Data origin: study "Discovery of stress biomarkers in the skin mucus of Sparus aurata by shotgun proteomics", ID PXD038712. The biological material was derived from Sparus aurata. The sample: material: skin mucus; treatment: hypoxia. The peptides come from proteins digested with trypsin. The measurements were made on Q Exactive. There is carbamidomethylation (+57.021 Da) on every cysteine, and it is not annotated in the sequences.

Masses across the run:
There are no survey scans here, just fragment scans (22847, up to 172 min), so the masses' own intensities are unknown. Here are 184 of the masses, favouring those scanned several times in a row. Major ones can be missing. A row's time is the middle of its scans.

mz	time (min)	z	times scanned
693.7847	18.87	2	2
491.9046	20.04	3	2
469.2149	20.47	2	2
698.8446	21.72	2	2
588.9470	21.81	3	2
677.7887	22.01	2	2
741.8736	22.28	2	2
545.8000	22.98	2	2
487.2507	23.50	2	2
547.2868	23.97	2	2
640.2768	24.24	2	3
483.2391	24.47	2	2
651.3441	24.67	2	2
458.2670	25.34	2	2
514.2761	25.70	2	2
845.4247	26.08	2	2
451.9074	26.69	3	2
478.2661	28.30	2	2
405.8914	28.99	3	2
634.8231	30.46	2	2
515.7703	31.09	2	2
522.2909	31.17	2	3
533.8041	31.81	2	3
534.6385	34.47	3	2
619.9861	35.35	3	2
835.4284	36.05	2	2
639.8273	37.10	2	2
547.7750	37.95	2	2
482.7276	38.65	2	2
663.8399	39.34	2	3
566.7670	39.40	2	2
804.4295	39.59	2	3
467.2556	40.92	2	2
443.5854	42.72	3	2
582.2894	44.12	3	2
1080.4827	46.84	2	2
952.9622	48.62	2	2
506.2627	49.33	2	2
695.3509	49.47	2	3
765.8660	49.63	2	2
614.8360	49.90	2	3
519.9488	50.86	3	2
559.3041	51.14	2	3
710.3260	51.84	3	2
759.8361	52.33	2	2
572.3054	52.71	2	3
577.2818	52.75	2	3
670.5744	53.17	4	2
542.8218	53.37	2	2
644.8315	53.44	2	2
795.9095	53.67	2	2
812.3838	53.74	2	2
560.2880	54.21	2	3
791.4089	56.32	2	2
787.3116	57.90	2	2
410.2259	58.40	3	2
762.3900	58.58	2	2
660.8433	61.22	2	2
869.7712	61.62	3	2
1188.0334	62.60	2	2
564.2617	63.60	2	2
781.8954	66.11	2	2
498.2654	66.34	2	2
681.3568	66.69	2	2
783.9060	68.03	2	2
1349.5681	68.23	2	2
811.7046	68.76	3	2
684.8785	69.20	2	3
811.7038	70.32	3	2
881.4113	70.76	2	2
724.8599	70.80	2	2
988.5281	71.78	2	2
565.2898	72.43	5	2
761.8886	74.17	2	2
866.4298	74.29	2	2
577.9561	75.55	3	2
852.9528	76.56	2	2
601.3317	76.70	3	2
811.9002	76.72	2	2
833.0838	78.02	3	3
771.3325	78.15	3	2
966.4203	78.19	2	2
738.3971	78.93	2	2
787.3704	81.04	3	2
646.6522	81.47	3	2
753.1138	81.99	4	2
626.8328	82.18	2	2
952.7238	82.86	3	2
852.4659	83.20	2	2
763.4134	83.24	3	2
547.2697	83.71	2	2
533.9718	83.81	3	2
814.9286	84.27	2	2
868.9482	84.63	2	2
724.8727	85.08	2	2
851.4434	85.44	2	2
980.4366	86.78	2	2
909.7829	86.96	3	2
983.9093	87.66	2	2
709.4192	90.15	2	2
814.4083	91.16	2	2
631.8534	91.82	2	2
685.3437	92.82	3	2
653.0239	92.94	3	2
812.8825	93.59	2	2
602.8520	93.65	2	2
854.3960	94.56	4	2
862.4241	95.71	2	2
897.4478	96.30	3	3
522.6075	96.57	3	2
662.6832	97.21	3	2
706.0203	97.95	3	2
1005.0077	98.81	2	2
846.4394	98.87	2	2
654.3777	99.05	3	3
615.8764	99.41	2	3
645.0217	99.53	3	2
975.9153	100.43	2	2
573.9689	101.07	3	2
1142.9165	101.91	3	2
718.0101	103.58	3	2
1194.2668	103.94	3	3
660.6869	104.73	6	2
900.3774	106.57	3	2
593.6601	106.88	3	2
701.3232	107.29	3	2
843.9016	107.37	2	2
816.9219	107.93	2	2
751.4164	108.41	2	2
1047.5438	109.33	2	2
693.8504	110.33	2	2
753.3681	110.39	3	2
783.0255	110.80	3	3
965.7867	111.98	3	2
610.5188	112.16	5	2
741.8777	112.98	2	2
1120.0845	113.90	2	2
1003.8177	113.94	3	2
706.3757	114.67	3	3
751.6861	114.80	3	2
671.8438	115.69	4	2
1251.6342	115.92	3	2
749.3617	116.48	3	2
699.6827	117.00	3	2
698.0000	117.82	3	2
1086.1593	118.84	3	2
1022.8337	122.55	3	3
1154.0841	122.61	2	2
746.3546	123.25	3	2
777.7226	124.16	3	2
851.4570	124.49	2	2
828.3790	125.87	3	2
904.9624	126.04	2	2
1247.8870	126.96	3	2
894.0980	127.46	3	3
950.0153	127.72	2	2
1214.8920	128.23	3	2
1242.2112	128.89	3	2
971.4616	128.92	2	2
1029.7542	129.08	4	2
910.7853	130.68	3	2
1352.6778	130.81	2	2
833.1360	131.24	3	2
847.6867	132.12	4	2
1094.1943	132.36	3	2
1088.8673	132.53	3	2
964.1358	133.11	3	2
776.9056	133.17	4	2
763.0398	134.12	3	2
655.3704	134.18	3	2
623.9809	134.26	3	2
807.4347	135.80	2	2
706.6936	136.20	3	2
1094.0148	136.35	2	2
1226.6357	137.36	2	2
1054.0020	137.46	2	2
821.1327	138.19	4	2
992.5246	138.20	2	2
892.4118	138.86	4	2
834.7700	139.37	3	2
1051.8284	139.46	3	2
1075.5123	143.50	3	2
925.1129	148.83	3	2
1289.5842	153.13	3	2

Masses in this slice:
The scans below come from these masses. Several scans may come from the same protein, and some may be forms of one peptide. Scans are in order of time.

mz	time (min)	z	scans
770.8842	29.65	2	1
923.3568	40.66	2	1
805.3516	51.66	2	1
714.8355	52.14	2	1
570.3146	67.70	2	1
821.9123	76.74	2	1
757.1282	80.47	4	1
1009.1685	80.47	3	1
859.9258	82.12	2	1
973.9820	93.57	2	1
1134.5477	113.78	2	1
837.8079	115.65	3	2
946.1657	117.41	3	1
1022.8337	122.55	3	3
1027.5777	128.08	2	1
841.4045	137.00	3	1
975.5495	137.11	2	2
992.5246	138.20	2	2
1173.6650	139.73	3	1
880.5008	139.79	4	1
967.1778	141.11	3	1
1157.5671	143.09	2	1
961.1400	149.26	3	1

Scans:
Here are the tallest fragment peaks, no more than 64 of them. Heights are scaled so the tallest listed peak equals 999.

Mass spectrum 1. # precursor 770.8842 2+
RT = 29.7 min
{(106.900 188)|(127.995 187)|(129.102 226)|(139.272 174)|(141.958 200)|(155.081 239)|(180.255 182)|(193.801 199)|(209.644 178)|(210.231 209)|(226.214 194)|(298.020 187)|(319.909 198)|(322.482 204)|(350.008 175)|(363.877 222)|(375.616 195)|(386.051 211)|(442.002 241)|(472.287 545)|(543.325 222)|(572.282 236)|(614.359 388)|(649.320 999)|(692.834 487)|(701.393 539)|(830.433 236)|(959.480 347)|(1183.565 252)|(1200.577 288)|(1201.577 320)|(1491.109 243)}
Interpreted peaks:
m/z 129.102: a2
m/z 155.081: PG internal
m/z 472.287: y4
m/z 543.325: y5
m/z 572.282: y11(2+)
m/z 614.359: y6
m/z 649.320: y13(2+)
m/z 692.834: y14(2+)
m/z 701.393: y7
m/z 830.433: y8
m/z 959.480: y9
m/z 1183.565: y12-NH3
m/z 1200.577: y12
m/z 1201.577: y12+i
Ranking:
1) GVSPGPSEESAAPVTR 0.99
Source protein: AT hook containing transcription factor 1 (ahctf1, A0A671UV45)

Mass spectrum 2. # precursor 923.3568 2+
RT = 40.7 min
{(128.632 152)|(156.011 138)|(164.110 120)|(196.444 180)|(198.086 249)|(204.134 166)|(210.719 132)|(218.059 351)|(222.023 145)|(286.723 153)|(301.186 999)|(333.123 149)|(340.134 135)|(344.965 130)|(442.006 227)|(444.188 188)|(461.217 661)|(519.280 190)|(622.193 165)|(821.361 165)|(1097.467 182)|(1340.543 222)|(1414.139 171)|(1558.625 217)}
Interpreted peaks:
m/z 204.134: y2
m/z 218.059: b2
m/z 301.186: y3
m/z 444.188: y4-NH3
m/z 461.217: y4
m/z 622.193: b6
m/z 821.361: y7
Ranking:
1) GCASMDQSGMCTVCPGK 0.90
Source protein: Uncharacterized LOC115571939 (LOC115571939, A0A671WYR0)

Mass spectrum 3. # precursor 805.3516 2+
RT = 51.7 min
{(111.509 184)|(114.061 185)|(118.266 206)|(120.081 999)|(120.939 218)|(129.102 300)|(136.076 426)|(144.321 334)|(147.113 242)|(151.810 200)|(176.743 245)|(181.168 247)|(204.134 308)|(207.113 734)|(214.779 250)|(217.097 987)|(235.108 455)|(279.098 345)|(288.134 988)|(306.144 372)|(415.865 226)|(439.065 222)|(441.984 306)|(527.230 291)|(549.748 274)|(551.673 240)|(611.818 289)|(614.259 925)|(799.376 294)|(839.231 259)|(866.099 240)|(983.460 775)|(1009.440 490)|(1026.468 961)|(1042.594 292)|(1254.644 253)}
Interpreted peaks:
m/z 120.081: immonium F
m/z 129.102: y1-H2O
m/z 136.076: immonium Y
m/z 147.113: y1
m/z 204.134: y2
m/z 207.113: a2
m/z 217.097: b2-H2O
m/z 235.108: b2
m/z 279.098: YD internal
m/z 288.134: b3-H2O
m/z 306.144: b3
m/z 527.230: y4
m/z 614.259: y5
Ranking:
1) FSAYDPSARSCYGK isolated at M+1 0.60
Source protein: Calpastatin (cast, A0A671U9S1), if the peptide is right

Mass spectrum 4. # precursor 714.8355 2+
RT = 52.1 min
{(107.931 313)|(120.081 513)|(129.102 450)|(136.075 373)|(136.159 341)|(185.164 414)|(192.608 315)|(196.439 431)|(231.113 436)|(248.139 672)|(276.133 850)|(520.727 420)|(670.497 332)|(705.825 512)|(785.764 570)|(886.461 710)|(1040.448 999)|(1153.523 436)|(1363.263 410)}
Interpreted peaks:
m/z 120.081: immonium F
m/z 129.102: y1-H2O
m/z 136.075: immonium Y
m/z 248.139: a2
m/z 276.133: b2
m/z 520.727: y10(2+)
m/z 705.825: prec-H2O(2+)
m/z 1040.448: y10
m/z 1153.523: b11
Ranking:
1) QFIPDGTYSGSEK 0.90
Source protein: Cell cycle associated protein 1b (CAPRIN1, A0A671X9Y5)

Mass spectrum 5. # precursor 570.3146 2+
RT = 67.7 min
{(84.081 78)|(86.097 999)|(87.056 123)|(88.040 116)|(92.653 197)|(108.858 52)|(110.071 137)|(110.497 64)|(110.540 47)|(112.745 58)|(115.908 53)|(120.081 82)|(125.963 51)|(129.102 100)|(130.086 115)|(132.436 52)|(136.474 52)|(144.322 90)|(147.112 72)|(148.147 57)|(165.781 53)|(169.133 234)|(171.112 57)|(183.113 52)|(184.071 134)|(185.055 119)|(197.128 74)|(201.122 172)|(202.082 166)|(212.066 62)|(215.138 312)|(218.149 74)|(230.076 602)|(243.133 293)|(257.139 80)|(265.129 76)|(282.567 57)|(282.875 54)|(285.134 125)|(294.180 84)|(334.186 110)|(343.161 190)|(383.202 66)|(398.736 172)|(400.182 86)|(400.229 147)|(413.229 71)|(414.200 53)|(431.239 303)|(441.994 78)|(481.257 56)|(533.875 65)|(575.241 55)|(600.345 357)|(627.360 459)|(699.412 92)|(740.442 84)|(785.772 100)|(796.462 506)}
Interpreted peaks:
m/z 84.081: immonium K-NH3
m/z 86.097: immonium L/I
m/z 87.056: a1
m/z 88.040: immonium D
m/z 110.071: immonium H
m/z 120.081: immonium F
m/z 129.102: y1-H2O
m/z 130.086: y1-NH3
m/z 147.112: y1
m/z 169.133: PV-CO internal
m/z 171.112: IG internal
m/z 197.128: PV internal
m/z 202.082: a2
m/z 212.066: b2-H2O
m/z 230.076: b2
m/z 257.139: HF-CO internal
m/z 285.134: HF internal
m/z 294.180: y2
m/z 334.186: PVH internal
m/z 343.161: b3
m/z 400.182: b4
m/z 413.229: y3-H2O
m/z 431.239: y3
m/z 481.257: PVHF internal
m/z 627.360: y5
m/z 740.442: y6
Ranking:
1) NDIGLPVHFK 0.99
Source protein: Uncharacterized LOC115571939 (LOC115571939, A0A671WYR0)

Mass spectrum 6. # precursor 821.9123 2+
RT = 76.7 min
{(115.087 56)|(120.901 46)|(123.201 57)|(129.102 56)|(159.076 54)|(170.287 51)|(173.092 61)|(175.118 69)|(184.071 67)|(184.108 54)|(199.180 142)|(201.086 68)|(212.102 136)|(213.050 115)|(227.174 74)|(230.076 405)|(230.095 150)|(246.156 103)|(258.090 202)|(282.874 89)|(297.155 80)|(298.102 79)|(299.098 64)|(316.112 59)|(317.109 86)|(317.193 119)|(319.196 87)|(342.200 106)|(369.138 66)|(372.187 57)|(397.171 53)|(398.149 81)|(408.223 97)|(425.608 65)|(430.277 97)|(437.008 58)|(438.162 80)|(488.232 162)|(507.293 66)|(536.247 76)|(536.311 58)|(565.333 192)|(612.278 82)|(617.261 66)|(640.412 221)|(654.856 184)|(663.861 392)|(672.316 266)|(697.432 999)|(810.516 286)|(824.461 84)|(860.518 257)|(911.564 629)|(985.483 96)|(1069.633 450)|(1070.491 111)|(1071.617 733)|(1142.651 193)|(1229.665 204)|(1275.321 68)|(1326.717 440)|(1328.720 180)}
Interpreted peaks:
m/z 159.076: GT internal
m/z 175.118: y1
m/z 199.180: IL-CO internal
m/z 213.050: b2-NH3
m/z 227.174: IL internal
m/z 230.076: b2
m/z 230.095: PC-CO internal
m/z 246.156: y2
m/z 258.090: PC internal
m/z 299.098: b3-H2O
m/z 317.109: b3
m/z 317.193: y3
m/z 430.277: y4
m/z 640.412: y6
m/z 654.856: y13-H2O(2+)
m/z 663.861: y13(2+)
m/z 697.432: y7
m/z 810.516: y8
m/z 911.564: y9
m/z 1069.633: y11
m/z 1229.665: y12
m/z 1326.717: y13
Ranking:
1) NDSPCGTTIGPILAAR 0.99
Source protein: Aspartyl aminopeptidase (DNPEP, A0A671YVA6)
Further peaks fit a co-eluting peptide: VSQGEAPNPVVFVATK, charge 2, m/z 821.94; its peaks: y3 319.196, b4 372.187, y5 565.333, y8 860.518, y10 1071.617, y11 1142.651, y13 1328.720

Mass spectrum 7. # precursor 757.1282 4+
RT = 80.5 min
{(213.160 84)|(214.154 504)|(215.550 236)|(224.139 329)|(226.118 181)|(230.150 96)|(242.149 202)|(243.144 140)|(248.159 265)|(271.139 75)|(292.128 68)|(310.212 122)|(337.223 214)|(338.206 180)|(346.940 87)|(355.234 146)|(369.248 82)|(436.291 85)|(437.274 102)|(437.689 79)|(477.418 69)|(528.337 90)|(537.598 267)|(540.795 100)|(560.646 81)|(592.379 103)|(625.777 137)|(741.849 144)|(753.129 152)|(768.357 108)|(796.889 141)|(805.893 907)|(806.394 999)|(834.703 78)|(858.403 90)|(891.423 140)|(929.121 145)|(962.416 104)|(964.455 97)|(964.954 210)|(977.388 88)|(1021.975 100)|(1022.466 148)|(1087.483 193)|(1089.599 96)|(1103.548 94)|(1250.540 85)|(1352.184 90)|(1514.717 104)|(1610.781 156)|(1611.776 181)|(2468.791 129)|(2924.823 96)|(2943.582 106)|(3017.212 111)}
Interpreted peaks:
m/z 213.160: IV internal
m/z 214.154: a2
m/z 224.139: b2-H2O
m/z 230.150: y2-H2O
m/z 242.149: b2
m/z 243.144: NK internal
m/z 248.159: y2
m/z 271.139: GVN internal
m/z 337.223: b3-H2O
m/z 338.206: b3-NH3
m/z 355.234: b3
m/z 369.248: IVGV internal
m/z 436.291: b4-H2O
m/z 437.274: b4-NH3
m/z 537.598: y13(3+)
m/z 540.795: b10-H2O(2+)
m/z 592.379: b6-H2O
m/z 805.893: y13(2+)
m/z 806.394: y13(2+)+i
m/z 964.455: y16(2+)
m/z 964.954: y16(2+)+i
m/z 1021.975: y17(2+)
m/z 1087.483: y18(2+)
m/z 1610.781: y13
m/z 1611.776: y13+i
Ranking:
1) QLIVGVNKMDSTEPPYSENRYNEITK 0.90
Source protein: Elongation factor 1-alpha (LOC115578801, A0A671YTW0)

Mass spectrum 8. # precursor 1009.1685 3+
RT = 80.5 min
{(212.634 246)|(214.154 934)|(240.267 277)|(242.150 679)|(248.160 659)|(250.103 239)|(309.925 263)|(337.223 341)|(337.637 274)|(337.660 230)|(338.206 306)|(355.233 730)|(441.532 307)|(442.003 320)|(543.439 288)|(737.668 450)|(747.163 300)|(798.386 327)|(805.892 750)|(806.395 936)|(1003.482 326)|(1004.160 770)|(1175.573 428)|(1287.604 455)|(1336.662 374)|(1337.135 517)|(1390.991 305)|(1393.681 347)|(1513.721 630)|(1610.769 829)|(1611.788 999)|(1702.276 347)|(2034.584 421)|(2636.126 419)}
The same neutral mass as scan 7, in a different charge state and at about the same time. The peaks in common include scan 7's b2, b3, y2, y13 and y13(2+).
Interpreted peaks:
m/z 214.154: a2
m/z 242.150: b2
m/z 248.160: y2
m/z 337.223: b3-H2O
m/z 338.206: b3-NH3
m/z 355.233: b3
m/z 805.892: y13(2+)
m/z 806.395: y13(2+)+i
m/z 1003.482: prec-NH3(3+)
m/z 1513.721: y12
m/z 1610.769: y13
Ranking:
1) QLIVGVNKMDSTEPPYSENRYNEITK 0.60
Source protein: Elongation factor 1-alpha (LOC115578801, A0A671YTW0), if the peptide is right

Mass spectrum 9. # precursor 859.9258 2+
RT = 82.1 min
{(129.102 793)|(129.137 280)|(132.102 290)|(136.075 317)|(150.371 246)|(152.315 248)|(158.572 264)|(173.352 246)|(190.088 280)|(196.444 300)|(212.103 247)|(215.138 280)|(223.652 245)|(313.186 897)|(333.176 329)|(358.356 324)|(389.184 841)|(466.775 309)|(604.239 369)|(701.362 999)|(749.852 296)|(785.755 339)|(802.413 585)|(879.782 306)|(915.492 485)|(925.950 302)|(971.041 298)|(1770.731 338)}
Interpreted peaks:
m/z 313.186: PSK internal
m/z 389.184: y3
m/z 604.239: b6
m/z 701.362: y6
m/z 802.413: y7
m/z 915.492: y8
Ranking:
1) SGDACITVLTPSKPLC 0.90
Source protein: Elongation factor 1-alpha (LOC115578801, A0A671YTW0)

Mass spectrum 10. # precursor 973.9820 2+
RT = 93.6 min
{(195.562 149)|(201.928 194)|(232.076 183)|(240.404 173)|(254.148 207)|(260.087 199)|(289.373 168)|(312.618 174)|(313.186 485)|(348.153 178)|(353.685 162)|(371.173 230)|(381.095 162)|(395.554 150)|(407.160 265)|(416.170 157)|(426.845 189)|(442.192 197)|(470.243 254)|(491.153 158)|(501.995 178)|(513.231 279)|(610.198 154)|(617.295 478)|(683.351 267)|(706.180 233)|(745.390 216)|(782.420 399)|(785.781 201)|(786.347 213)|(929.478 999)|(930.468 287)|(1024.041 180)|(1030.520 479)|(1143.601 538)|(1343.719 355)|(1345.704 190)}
Compared with scan 9, this peptide measures about 228.11 Da heavier. Shifted by that mass: that scan's y3 to 617.295 (y5 here), y6 to 929.478 (y8 here), y7 to 1030.520 (y9 here), y8 to 1143.601 (y10 here).
Interpreted peaks:
m/z 232.076: AC internal
m/z 260.087: b3
m/z 313.186: PSK internal
m/z 371.173: PLC internal
m/z 407.160: y3
m/z 470.243: PLCV internal
m/z 491.153: b5
m/z 617.295: y5
m/z 683.351: PSKPLC internal
m/z 745.390: y6
m/z 786.347: b8-H2O
m/z 929.478: y8
m/z 930.468: y17(2+)
m/z 1030.520: y9
m/z 1143.601: y10
m/z 1343.719: y12
Ranking:
1) SGDACITVLTPSKPLCVE 0.99
Source protein: Elongation factor 1-alpha (LOC115578801, A0A671YTW0)

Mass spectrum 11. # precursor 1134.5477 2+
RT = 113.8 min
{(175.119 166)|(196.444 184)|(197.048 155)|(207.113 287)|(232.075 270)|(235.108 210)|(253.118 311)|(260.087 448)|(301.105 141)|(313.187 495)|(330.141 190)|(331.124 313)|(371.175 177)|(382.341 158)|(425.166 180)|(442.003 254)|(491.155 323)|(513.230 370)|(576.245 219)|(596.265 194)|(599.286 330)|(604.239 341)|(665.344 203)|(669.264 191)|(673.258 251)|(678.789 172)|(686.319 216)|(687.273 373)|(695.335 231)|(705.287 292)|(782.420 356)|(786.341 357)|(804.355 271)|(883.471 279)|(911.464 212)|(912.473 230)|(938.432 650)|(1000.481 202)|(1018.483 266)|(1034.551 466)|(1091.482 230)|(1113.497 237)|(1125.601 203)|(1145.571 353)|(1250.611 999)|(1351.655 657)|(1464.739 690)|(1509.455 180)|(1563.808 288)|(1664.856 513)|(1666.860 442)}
Relative to scan 10, the neutral mass is about 321.13 Da heavier. Shared peaks include scan 10's b3 and b5. Shifted by that mass: that scan's y5 to 938.432 (y8 here), y8 to 1250.611 (y11 here), y9 to 1351.655 (y12 here), y10 to 1464.739 (y13 here), y12 to 1664.856 (y15 here).
Interpreted peaks:
m/z 232.075: AC internal
m/z 235.108: y2-H2O
m/z 253.118: y2
m/z 260.087: b3
m/z 313.187: PSK internal
m/z 331.124: b4
m/z 371.175: PLC internal
m/z 491.155: b5
m/z 576.245: a6
m/z 599.286: PLCVE internal
m/z 604.239: b6
m/z 686.319: PLCVES internal
m/z 687.273: b7-H2O
m/z 705.287: b7
m/z 786.341: b8-H2O
m/z 804.355: b8
m/z 938.432: y8
m/z 1000.481: b10-H2O
m/z 1018.483: b10
m/z 1250.611: y11
m/z 1351.655: y12
m/z 1464.739: y13
m/z 1563.808: y14
m/z 1664.856: y15
Ranking:
1) SGDACITVLTPSKPLCVESFS 0.99
Source protein: Elongation factor 1-alpha (LOC115578801, A0A671YTW0)

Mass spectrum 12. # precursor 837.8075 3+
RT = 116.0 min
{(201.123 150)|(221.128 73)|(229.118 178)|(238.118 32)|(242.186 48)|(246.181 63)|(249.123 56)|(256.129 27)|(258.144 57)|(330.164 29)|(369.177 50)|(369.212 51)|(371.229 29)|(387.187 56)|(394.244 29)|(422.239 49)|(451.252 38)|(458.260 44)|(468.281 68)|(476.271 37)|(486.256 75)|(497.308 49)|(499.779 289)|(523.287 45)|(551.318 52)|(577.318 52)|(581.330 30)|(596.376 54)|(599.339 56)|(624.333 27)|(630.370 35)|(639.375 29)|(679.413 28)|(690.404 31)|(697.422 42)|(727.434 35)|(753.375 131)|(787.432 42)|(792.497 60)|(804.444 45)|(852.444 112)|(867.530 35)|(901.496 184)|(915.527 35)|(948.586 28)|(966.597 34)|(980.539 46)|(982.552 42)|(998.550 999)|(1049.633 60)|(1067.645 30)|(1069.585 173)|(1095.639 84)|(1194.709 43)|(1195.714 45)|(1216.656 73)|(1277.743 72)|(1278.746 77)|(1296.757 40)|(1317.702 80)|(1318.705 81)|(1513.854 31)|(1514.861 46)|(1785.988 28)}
Interpreted peaks:
m/z 201.123: a2
m/z 221.128: TF-CO internal
m/z 229.118: b2
m/z 238.118: PGT-H2O internal
m/z 242.186: LK internal
m/z 246.181: y2
m/z 249.123: TF internal
m/z 256.129: PGT internal
m/z 258.144: TGV internal
m/z 330.164: b3
m/z 369.177: b4-H2O
m/z 369.212: PGTL internal
m/z 371.229: TGVL internal
m/z 387.187: b4
m/z 422.239: PPNL internal
m/z 451.252: y8(2+)
m/z 458.260: y4-H2O
m/z 468.281: PGTLV internal
m/z 476.271: y4
m/z 486.256: b5
m/z 499.779: y9(2+)
m/z 523.287: PPNLT internal
m/z 577.318: y5
m/z 581.330: b6-H2O
m/z 599.339: b6
m/z 624.333: PPNLTT internal
m/z 639.375: b13-H2O(2+)
m/z 690.404: y6
m/z 727.434: b7
m/z 804.444: y7
m/z 901.496: y8
m/z 980.539: y9-H2O
m/z 982.552: b10
m/z 998.550: y9
m/z 1067.645: a11
m/z 1069.585: y10
m/z 1095.639: b11
m/z 1194.709: b12
m/z 1195.714: b12+i
m/z 1216.656: y11
m/z 1277.743: b13-H2O
m/z 1278.746: b13-H2O+i
m/z 1317.702: y12
m/z 1318.705: y12+i
m/z 1513.854: b15
m/z 1514.861: b15+i
Ranking:
1) VETGVLKPGTLVTFAPPNLTTEVK 0.99
Source protein: Elongation factor 1-alpha (LOC115578801, A0A671YTW0)

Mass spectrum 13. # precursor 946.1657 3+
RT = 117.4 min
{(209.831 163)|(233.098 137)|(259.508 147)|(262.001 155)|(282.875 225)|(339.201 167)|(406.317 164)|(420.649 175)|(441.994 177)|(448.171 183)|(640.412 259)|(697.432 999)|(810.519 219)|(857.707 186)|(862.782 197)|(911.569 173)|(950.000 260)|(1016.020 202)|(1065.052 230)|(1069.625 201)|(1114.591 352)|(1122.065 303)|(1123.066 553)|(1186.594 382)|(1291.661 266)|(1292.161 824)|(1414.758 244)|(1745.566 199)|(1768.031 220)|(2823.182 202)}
Relative to scan 6, the neutral mass is about 1193.67 Da heavier. The peaks in common include scan 6's y6, y7, y8, y9 and y11.
Interpreted peaks:
m/z 339.201: PLQ internal
m/z 640.412: y6
m/z 697.432: y7
m/z 810.519: y8
m/z 911.569: y9
m/z 1069.625: y11
m/z 1122.065: y21(2+)
m/z 1291.661: b12-NH3
Ranking:
1) VGVPLQDVMVRNDSPCGTTIGPILAAR 0.60
Source protein: Aspartyl aminopeptidase (DNPEP, A0A671YVA6), if the peptide is right

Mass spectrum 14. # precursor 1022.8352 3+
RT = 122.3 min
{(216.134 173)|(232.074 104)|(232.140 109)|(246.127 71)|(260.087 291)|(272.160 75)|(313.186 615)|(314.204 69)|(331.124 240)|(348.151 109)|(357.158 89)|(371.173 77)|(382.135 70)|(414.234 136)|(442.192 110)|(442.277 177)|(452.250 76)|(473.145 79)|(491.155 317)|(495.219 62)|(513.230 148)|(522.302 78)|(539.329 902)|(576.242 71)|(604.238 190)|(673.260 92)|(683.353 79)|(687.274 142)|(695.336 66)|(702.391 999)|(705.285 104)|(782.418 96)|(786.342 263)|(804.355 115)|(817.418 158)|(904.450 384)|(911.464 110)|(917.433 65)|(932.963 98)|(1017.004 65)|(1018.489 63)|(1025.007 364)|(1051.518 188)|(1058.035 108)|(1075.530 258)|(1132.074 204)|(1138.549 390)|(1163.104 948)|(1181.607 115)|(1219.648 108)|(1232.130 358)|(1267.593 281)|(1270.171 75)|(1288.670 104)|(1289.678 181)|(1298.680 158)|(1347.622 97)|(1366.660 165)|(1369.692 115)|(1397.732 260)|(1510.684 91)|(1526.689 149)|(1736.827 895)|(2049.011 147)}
Compared with scan 11, this peptide measures about 798.40 Da heavier. Shared peaks include scan 11's b3, b4, b5, b6, b7, b8 and b10. Moved by the same mass: scan 11's y2 to 1051.518 (y9 here), y8 to 1736.827 (y15 here), y11 to 2049.011 (y18 here).
Interpreted peaks:
m/z 216.134: SK internal
m/z 232.074: AC internal
m/z 232.140: y2
m/z 260.087: b3
m/z 313.186: PSK internal
m/z 314.204: ITV internal
m/z 331.124: b4
m/z 371.173: PLC internal
m/z 414.234: TPSK internal
m/z 442.277: y4
m/z 473.145: b5-H2O
m/z 491.155: b5
m/z 522.302: y5-NH3
m/z 539.329: y5
m/z 576.242: a6
m/z 604.238: b6
m/z 683.353: PSKPLC internal
m/z 687.274: b7-H2O
m/z 702.391: y6
m/z 705.285: b7
m/z 786.342: b8-H2O
m/z 804.355: b8
m/z 817.418: y7
m/z 904.450: y8
m/z 917.433: b9
m/z 932.963: y16(2+)
m/z 1018.489: b10
m/z 1025.007: y18(2+)
m/z 1051.518: y9
m/z 1075.530: y19(2+)
m/z 1132.074: y20(2+)
m/z 1138.549: y10
m/z 1181.607: y21(2+)
m/z 1232.130: y22(2+)
m/z 1267.593: y11
m/z 1288.670: y23(2+)
m/z 1366.660: y12
m/z 1526.689: y13
m/z 1736.827: y15
m/z 2049.011: y18
Ranking:
1) SGDACITVLTPSKPLCVESFSDYPPLGR 0.99
Source protein: Elongation factor 1-alpha (LOC115578801, A0A671YTW0)

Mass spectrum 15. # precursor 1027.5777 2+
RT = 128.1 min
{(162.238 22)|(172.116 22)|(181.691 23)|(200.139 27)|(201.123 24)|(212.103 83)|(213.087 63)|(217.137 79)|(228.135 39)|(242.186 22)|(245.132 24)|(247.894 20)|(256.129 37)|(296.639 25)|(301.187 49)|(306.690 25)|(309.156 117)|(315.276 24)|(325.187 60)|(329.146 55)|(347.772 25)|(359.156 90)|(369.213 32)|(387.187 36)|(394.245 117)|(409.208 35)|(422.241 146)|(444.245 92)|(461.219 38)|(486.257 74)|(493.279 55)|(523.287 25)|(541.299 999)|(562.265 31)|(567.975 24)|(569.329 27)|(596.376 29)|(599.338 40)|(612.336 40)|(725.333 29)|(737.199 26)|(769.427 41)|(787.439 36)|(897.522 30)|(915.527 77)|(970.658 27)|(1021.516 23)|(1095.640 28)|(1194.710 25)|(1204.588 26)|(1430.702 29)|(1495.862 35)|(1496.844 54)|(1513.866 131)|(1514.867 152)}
Relative to scan 12, the neutral mass is about 457.26 Da lighter. The peaks in common include scan 12's b4, b5, b6, b11, b12 and b15. Moved by the same mass: that scan's y8 to 444.245 (y4 here), y9 to 541.299 (y5 here), y10 to 612.336 (y6 here).
Interpreted peaks:
m/z 200.139: NL-CO internal
m/z 201.123: a2
m/z 212.103: PN internal
m/z 228.135: NL internal
m/z 242.186: LK internal
m/z 256.129: PGT internal
m/z 309.156: PPN internal
m/z 325.187: PNL internal
m/z 369.213: PGTL internal
m/z 387.187: b4
m/z 422.241: PPNL internal
m/z 444.245: y4
m/z 486.257: b5
m/z 523.287: y5-H2O
m/z 541.299: y5
m/z 569.329: PGTLVT internal
m/z 599.338: b6
m/z 612.336: y6
m/z 1095.640: b11
m/z 1194.710: b12
m/z 1495.862: b15-H2O
m/z 1496.844: b15-NH3
m/z 1513.866: b15
m/z 1514.867: b15+i
Ranking:
1) VETGVLKPGTLVTFAPPNLT 0.90
Source protein: Elongation factor 1-alpha (LOC115578801, A0A671YTW0)

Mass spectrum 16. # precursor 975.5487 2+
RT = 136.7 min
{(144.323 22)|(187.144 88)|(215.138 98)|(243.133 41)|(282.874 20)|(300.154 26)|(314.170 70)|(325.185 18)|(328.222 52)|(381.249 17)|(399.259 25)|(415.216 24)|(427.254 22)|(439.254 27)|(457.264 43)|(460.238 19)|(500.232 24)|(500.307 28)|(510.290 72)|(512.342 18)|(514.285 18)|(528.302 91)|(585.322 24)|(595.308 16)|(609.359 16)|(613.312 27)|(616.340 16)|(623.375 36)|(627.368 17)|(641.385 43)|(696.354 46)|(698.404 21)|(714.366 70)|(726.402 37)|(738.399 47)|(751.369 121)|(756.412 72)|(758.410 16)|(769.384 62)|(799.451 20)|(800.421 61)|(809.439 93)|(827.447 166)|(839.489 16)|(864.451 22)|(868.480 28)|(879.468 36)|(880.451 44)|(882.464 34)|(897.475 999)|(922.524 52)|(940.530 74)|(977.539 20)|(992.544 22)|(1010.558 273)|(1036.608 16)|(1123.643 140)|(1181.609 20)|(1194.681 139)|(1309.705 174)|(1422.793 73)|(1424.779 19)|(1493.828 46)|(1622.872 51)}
Interpreted peaks:
m/z 187.144: a2
m/z 215.138: b2
m/z 243.133: LE internal
m/z 300.154: ALD internal
m/z 314.170: LEA internal
m/z 328.222: b3
m/z 427.254: LLEA internal
m/z 439.254: b4-H2O
m/z 457.264: b4
m/z 460.238: y4
m/z 500.307: a5
m/z 510.290: b5-H2O
m/z 528.302: b5
m/z 616.340: y5
m/z 623.375: b6-H2O
m/z 641.385: b6
m/z 738.399: b7-H2O
m/z 756.412: b7
m/z 799.451: a8
m/z 800.421: y7
m/z 809.439: b8-H2O
m/z 827.447: b8
m/z 868.480: y16(2+)
m/z 879.468: y8-H2O
m/z 880.451: y8-NH3
m/z 897.475: y8
m/z 922.524: b9-H2O
m/z 940.530: b9
m/z 992.544: y9-H2O
m/z 1010.558: y9
m/z 1123.643: y10
m/z 1194.681: y11
m/z 1309.705: y12
m/z 1422.793: y13
m/z 1493.828: y14
m/z 1622.872: y15
Ranking:
1) TLLEALDAILPPSRPTDK 0.99
Source protein: Elongation factor 1-alpha (LOC115578801, A0A671YTW0)

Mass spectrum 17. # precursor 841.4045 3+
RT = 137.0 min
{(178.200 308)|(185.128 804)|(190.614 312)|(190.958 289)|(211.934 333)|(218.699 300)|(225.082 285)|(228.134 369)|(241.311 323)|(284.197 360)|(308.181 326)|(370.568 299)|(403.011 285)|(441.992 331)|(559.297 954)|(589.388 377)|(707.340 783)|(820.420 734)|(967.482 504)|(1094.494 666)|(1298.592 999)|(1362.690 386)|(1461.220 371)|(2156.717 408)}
Interpreted peaks:
m/z 185.128: b2
m/z 228.134: AVG internal
m/z 284.197: b3
m/z 707.340: y6
m/z 820.420: y7
m/z 967.482: y8
Ranking:
1) LAVGGLLGDGEDDAGSQFLTGCLEK 0.60
Source protein: Sex hormone-binding globulin (shbg, A0A671VTK7), if the peptide is right

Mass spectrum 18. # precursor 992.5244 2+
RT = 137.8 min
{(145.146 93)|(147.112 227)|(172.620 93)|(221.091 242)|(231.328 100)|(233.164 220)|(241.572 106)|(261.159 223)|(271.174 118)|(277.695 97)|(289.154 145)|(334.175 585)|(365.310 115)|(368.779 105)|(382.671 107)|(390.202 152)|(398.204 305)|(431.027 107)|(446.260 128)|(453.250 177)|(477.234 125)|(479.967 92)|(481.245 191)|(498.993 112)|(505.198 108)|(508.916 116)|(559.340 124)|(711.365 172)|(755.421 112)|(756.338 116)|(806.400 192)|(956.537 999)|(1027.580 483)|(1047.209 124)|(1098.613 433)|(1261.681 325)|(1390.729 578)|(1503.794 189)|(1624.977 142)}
Interpreted peaks:
m/z 147.112: y1
m/z 221.091: b2
m/z 233.164: IF-CO internal
m/z 261.159: IF internal
m/z 334.175: b3
m/z 390.202: FLE internal
m/z 398.204: APTQ internal
m/z 446.260: y4
m/z 453.250: a4
m/z 477.234: LEYA internal
m/z 481.245: b4
m/z 559.340: y5
m/z 956.537: y9
m/z 1027.580: y10
m/z 1098.613: y11
m/z 1261.681: y12
m/z 1390.729: y13
m/z 1503.794: y14
Ranking:
1) GYIFLEYAAPTQALEAVK 0.99
Source protein: Eukaryotic translation initiation factor 3 subunit B (EIF3B, A0A671UYD8)

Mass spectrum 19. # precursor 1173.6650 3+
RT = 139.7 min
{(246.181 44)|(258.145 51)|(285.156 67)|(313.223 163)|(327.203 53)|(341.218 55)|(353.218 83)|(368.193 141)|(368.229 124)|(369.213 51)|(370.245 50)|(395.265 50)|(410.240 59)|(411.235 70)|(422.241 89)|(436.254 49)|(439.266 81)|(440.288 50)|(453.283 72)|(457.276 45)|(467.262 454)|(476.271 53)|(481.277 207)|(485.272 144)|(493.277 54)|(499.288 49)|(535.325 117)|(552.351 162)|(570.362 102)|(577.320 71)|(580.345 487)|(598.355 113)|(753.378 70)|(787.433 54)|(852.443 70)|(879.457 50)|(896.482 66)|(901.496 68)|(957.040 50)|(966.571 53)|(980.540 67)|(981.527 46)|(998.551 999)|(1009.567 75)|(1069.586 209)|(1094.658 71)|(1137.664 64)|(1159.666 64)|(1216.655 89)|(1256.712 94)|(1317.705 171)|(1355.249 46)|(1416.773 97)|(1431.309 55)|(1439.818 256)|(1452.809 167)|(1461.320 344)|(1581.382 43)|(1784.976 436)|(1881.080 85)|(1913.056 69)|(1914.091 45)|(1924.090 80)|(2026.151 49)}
Interpreted peaks:
m/z 246.181: y2
m/z 258.145: GTV internal
m/z 285.156: GGIG internal
m/z 313.223: a4
m/z 341.218: b4
m/z 353.218: VPVG internal
m/z 369.213: PGTL internal
m/z 411.235: PVGR(cit) internal
m/z 422.241: PPNL internal
m/z 476.271: y4
m/z 481.277: b6-H2O
m/z 499.288: b6
m/z 570.362: a7
m/z 577.320: y5
m/z 580.345: b7-H2O
m/z 598.355: b7
m/z 901.496: y8
m/z 957.040: y18(2+)
m/z 980.540: y9-H2O
m/z 981.527: y9-NH3
m/z 998.551: y9
m/z 1069.586: y10
m/z 1216.655: y11
m/z 1317.705: y12
m/z 1416.773: y13
m/z 1452.809: y28-NH3(2+)
m/z 1461.320: y28(2+)
m/z 1581.382: y31-NH3(2+)
m/z 1784.976: y17
m/z 2026.151: y19
Ranking:
1) IGGIGTVPVGR(cit)VETGVLKPGTLVTFAPPNLTTEVK 0.40
Source protein: Elongation factor 1-alpha (LOC115578801, A0A671YTW0), if the peptide is right

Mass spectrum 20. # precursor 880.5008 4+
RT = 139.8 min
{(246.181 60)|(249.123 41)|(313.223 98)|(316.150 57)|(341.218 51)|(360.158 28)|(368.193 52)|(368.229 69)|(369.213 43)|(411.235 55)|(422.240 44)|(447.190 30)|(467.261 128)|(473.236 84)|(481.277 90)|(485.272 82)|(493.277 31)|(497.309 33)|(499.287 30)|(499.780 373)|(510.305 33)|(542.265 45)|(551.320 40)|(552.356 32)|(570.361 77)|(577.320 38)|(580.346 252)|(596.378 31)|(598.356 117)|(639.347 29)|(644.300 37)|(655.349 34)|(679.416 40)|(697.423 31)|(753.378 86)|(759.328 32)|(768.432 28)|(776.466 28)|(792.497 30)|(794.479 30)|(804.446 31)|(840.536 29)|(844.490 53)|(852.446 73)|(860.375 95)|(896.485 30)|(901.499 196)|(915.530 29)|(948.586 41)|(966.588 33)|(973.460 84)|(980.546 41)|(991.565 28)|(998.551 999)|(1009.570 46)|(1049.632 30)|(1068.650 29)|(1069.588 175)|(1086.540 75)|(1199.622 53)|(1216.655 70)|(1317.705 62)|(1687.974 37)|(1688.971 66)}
Interpreted peaks:
m/z 246.181: y2
m/z 249.123: TF internal
m/z 313.223: a4
m/z 341.218: b4
m/z 369.213: PGTL internal
m/z 411.235: PVGR(cit) internal
m/z 422.240: PPNL internal
m/z 481.277: b6-H2O
m/z 499.287: b6
m/z 499.780: y9(2+)
m/z 510.305: PVGR(cit)V internal
m/z 570.361: a7
m/z 577.320: y5
m/z 580.346: b7-H2O
m/z 598.356: b7
m/z 639.347: PVGR(cit)VE internal
m/z 776.466: b9-H2O
m/z 794.479: b9
m/z 804.446: y7
m/z 901.499: y8
m/z 980.546: y9-H2O
m/z 991.565: b11-NH3
m/z 998.551: y9
m/z 1069.588: y10
m/z 1199.622: y11-NH3
m/z 1216.655: y11
m/z 1317.705: y12
Ranking:
1) IGGIGTVPVGR(cit)VETGVLKPGTLVTFAPPNLTTEVK 0.40
Source protein: Elongation factor 1-alpha (LOC115578801, A0A671YTW0), if the peptide is right

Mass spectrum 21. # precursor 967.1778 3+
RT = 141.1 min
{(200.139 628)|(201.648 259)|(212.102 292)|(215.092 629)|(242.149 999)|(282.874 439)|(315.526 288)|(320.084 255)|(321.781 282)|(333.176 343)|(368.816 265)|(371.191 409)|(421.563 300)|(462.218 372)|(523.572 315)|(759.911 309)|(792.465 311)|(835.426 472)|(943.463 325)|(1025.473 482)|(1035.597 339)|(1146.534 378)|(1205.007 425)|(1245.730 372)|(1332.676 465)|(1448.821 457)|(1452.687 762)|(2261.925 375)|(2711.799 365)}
Interpreted peaks:
m/z 242.149: b2
m/z 333.176: y3
m/z 371.191: b3
m/z 462.218: y4
m/z 835.426: y7
m/z 1035.597: b9
m/z 1245.730: b11
m/z 1452.687: y12
Ranking:
1) LQEIALRPNPLTTPEYIDM(ox)LIEGEK 0.90
Source protein: Uncharacterized LOC115571939 (LOC115571939, A0A671WYR0)

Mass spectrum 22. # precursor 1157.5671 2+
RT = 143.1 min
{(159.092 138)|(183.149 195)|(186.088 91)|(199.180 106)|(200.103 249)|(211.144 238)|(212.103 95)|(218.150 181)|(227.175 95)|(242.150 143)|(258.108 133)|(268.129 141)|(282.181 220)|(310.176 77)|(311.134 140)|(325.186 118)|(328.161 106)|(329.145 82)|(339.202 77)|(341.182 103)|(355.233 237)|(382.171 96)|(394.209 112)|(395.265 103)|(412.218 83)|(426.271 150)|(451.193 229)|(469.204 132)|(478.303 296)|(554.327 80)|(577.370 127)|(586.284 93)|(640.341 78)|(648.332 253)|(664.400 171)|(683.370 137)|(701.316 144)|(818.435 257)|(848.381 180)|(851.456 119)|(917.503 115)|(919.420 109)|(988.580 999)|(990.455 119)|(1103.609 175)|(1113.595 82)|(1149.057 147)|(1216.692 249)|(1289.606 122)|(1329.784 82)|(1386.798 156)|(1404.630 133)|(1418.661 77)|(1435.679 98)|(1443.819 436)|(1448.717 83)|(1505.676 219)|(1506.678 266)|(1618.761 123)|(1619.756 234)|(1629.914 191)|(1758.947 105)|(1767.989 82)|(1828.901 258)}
Interpreted peaks:
m/z 186.088: b2
m/z 268.129: b3-NH3
m/z 310.176: y2
m/z 382.171: b5-NH3
m/z 469.204: b6-NH3
m/z 586.284: y4
m/z 701.316: y5
m/z 848.381: y6
m/z 919.420: y7
m/z 990.455: y8
m/z 1149.057: prec-NH3(2+)
m/z 1289.606: y11
m/z 1404.630: y12
m/z 1505.676: y13
m/z 1506.678: y13+i
m/z 1618.761: y14
m/z 1619.756: y14+i
m/z 1828.901: y16
Ranking:
1) QGVGGSPLLTDADLAAFDEFYK 0.99
Source protein: Cell cycle associated protein 1b (CAPRIN1, A0A671X9Y5)
Further peaks fit a co-eluting peptide: LLQAQESVGGILDPNLSVFLAK, charge 2, m/z 1156.65; its peaks: y2 218.150, b2 227.175, b3 355.233, b4 426.271, y4 478.303, b5 554.327, y5 577.370, y6 664.400, b6 683.370, y9 988.580, y10 1103.609, y11 1216.692, y12 1329.784, y13 1386.798, y14 1443.819, y16 1629.914

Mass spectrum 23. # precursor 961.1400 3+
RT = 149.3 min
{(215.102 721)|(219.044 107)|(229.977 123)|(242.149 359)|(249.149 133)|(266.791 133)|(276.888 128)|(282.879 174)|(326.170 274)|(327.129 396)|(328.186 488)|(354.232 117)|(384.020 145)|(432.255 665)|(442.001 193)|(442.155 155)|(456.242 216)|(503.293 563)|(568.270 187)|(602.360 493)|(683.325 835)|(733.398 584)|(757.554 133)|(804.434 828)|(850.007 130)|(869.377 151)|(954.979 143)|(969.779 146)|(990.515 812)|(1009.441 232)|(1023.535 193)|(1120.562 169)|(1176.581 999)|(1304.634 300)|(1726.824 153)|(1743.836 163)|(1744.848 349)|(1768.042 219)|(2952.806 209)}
Interpreted peaks:
m/z 215.102: b2
m/z 242.149: LQ internal
m/z 326.170: PLD internal
m/z 327.129: DPN internal
m/z 328.186: b3
m/z 432.255: y4
m/z 442.155: DPND internal
m/z 456.242: b4
m/z 503.293: y5
m/z 568.270: PNDLQ internal
m/z 602.360: y6
m/z 683.325: PLDELD internal
m/z 733.398: y7
m/z 804.434: y8
m/z 990.515: y9
m/z 1023.535: b9
m/z 1176.581: y11
m/z 1304.634: y12
m/z 1726.824: y16-NH3
m/z 1743.836: y16
m/z 1744.848: b16-H2O
Ranking:
1) DVLQPLDELDPNDLQGEWAMVAGSLR 0.99
Source protein: Apolipoprotein M (A0A671U4N2)

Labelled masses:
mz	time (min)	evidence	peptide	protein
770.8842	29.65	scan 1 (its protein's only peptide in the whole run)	GVSPGPSEESAAPVTR	ahctf1 (rests on one peptide)
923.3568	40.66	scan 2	GCASMDQSGMCTVCPGK	Uncharacterized LOC115571939 (A0A671WYR0)
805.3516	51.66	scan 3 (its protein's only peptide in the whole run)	FSAYDPSARSCYGK isolated at M+1 (uncertain)	cast, if the peptide is right (rests on one peptide)
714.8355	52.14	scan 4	QFIPDGTYSGSEK	CAPRIN1
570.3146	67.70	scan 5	NDIGLPVHFK	Uncharacterized LOC115571939 (A0A671WYR0)
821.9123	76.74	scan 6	NDSPCGTTIGPILAAR	DNPEP
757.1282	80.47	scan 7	QLIVGVNKMDSTEPPYSENRYNEITK	Elongation factor 1-alpha (A0A671YTW0)
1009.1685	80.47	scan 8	QLIVGVNKMDSTEPPYSENRYNEITK (uncertain)	Elongation factor 1-alpha (A0A671YTW0), if the peptide is right
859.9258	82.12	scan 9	SGDACITVLTPSKPLC	Elongation factor 1-alpha (A0A671YTW0)
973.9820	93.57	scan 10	SGDACITVLTPSKPLCVE	Elongation factor 1-alpha (A0A671YTW0)
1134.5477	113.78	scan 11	SGDACITVLTPSKPLCVESFS	Elongation factor 1-alpha (A0A671YTW0)
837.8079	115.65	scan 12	VETGVLKPGTLVTFAPPNLTTEVK	Elongation factor 1-alpha (A0A671YTW0)
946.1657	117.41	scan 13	VGVPLQDVMVRNDSPCGTTIGPILAAR (uncertain)	DNPEP, if the peptide is right
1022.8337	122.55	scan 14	SGDACITVLTPSKPLCVESFSDYPPLGR	Elongation factor 1-alpha (A0A671YTW0)
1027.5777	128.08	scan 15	VETGVLKPGTLVTFAPPNLT	Elongation factor 1-alpha (A0A671YTW0)
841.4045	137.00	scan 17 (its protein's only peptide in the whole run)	LAVGGLLGDGEDDAGSQFLTGCLEK (uncertain)	shbg, if the peptide is right (rests on one peptide)
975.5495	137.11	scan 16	TLLEALDAILPPSRPTDK	Elongation factor 1-alpha (A0A671YTW0)
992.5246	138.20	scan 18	GYIFLEYAAPTQALEAVK	EIF3B
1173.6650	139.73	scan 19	IGGIGTVPVGR(cit)VETGVLKPGTLVTFAPPNLTTEVK (only a guess)	Elongation factor 1-alpha (A0A671YTW0), if the peptide is right
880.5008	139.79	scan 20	IGGIGTVPVGR(cit)VETGVLKPGTLVTFAPPNLTTEVK (only a guess)	Elongation factor 1-alpha (A0A671YTW0), if the peptide is right
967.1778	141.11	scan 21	LQEIALRPNPLTTPEYIDM(ox)LIEGEK	Uncharacterized LOC115571939 (A0A671WYR0)
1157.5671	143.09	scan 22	QGVGGSPLLTDADLAAFDEFYK	CAPRIN1
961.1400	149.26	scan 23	DVLQPLDELDPNDLQGEWAMVAGSLR	Apolipoprotein M (A0A671U4N2)

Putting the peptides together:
- Scans 2, 5 and 21: 3 peptides of Uncharacterized LOC115571939 (LOC115571939, A0A671WYR0). These scans cover residues 930-939, 1094-1110 and 1183-1207 of its 1270 residues.
- Scans 4 and 22: 2 peptides of Cell cycle associated protein 1b (CAPRIN1, A0A671X9Y5). These scans cover residues 154-175 and 311-323 of its 703 residues.
- Scans 7, 9, 10, 11, 12, 14, 15 and 16: 8 peptides of Elongation factor 1-alpha (LOC115578801, A0A671YTW0). These scans cover residues 147-172, 227-244, 267-290 and 396-423 of its 462 residues. Scans 8, 19 and 20 may belong here too.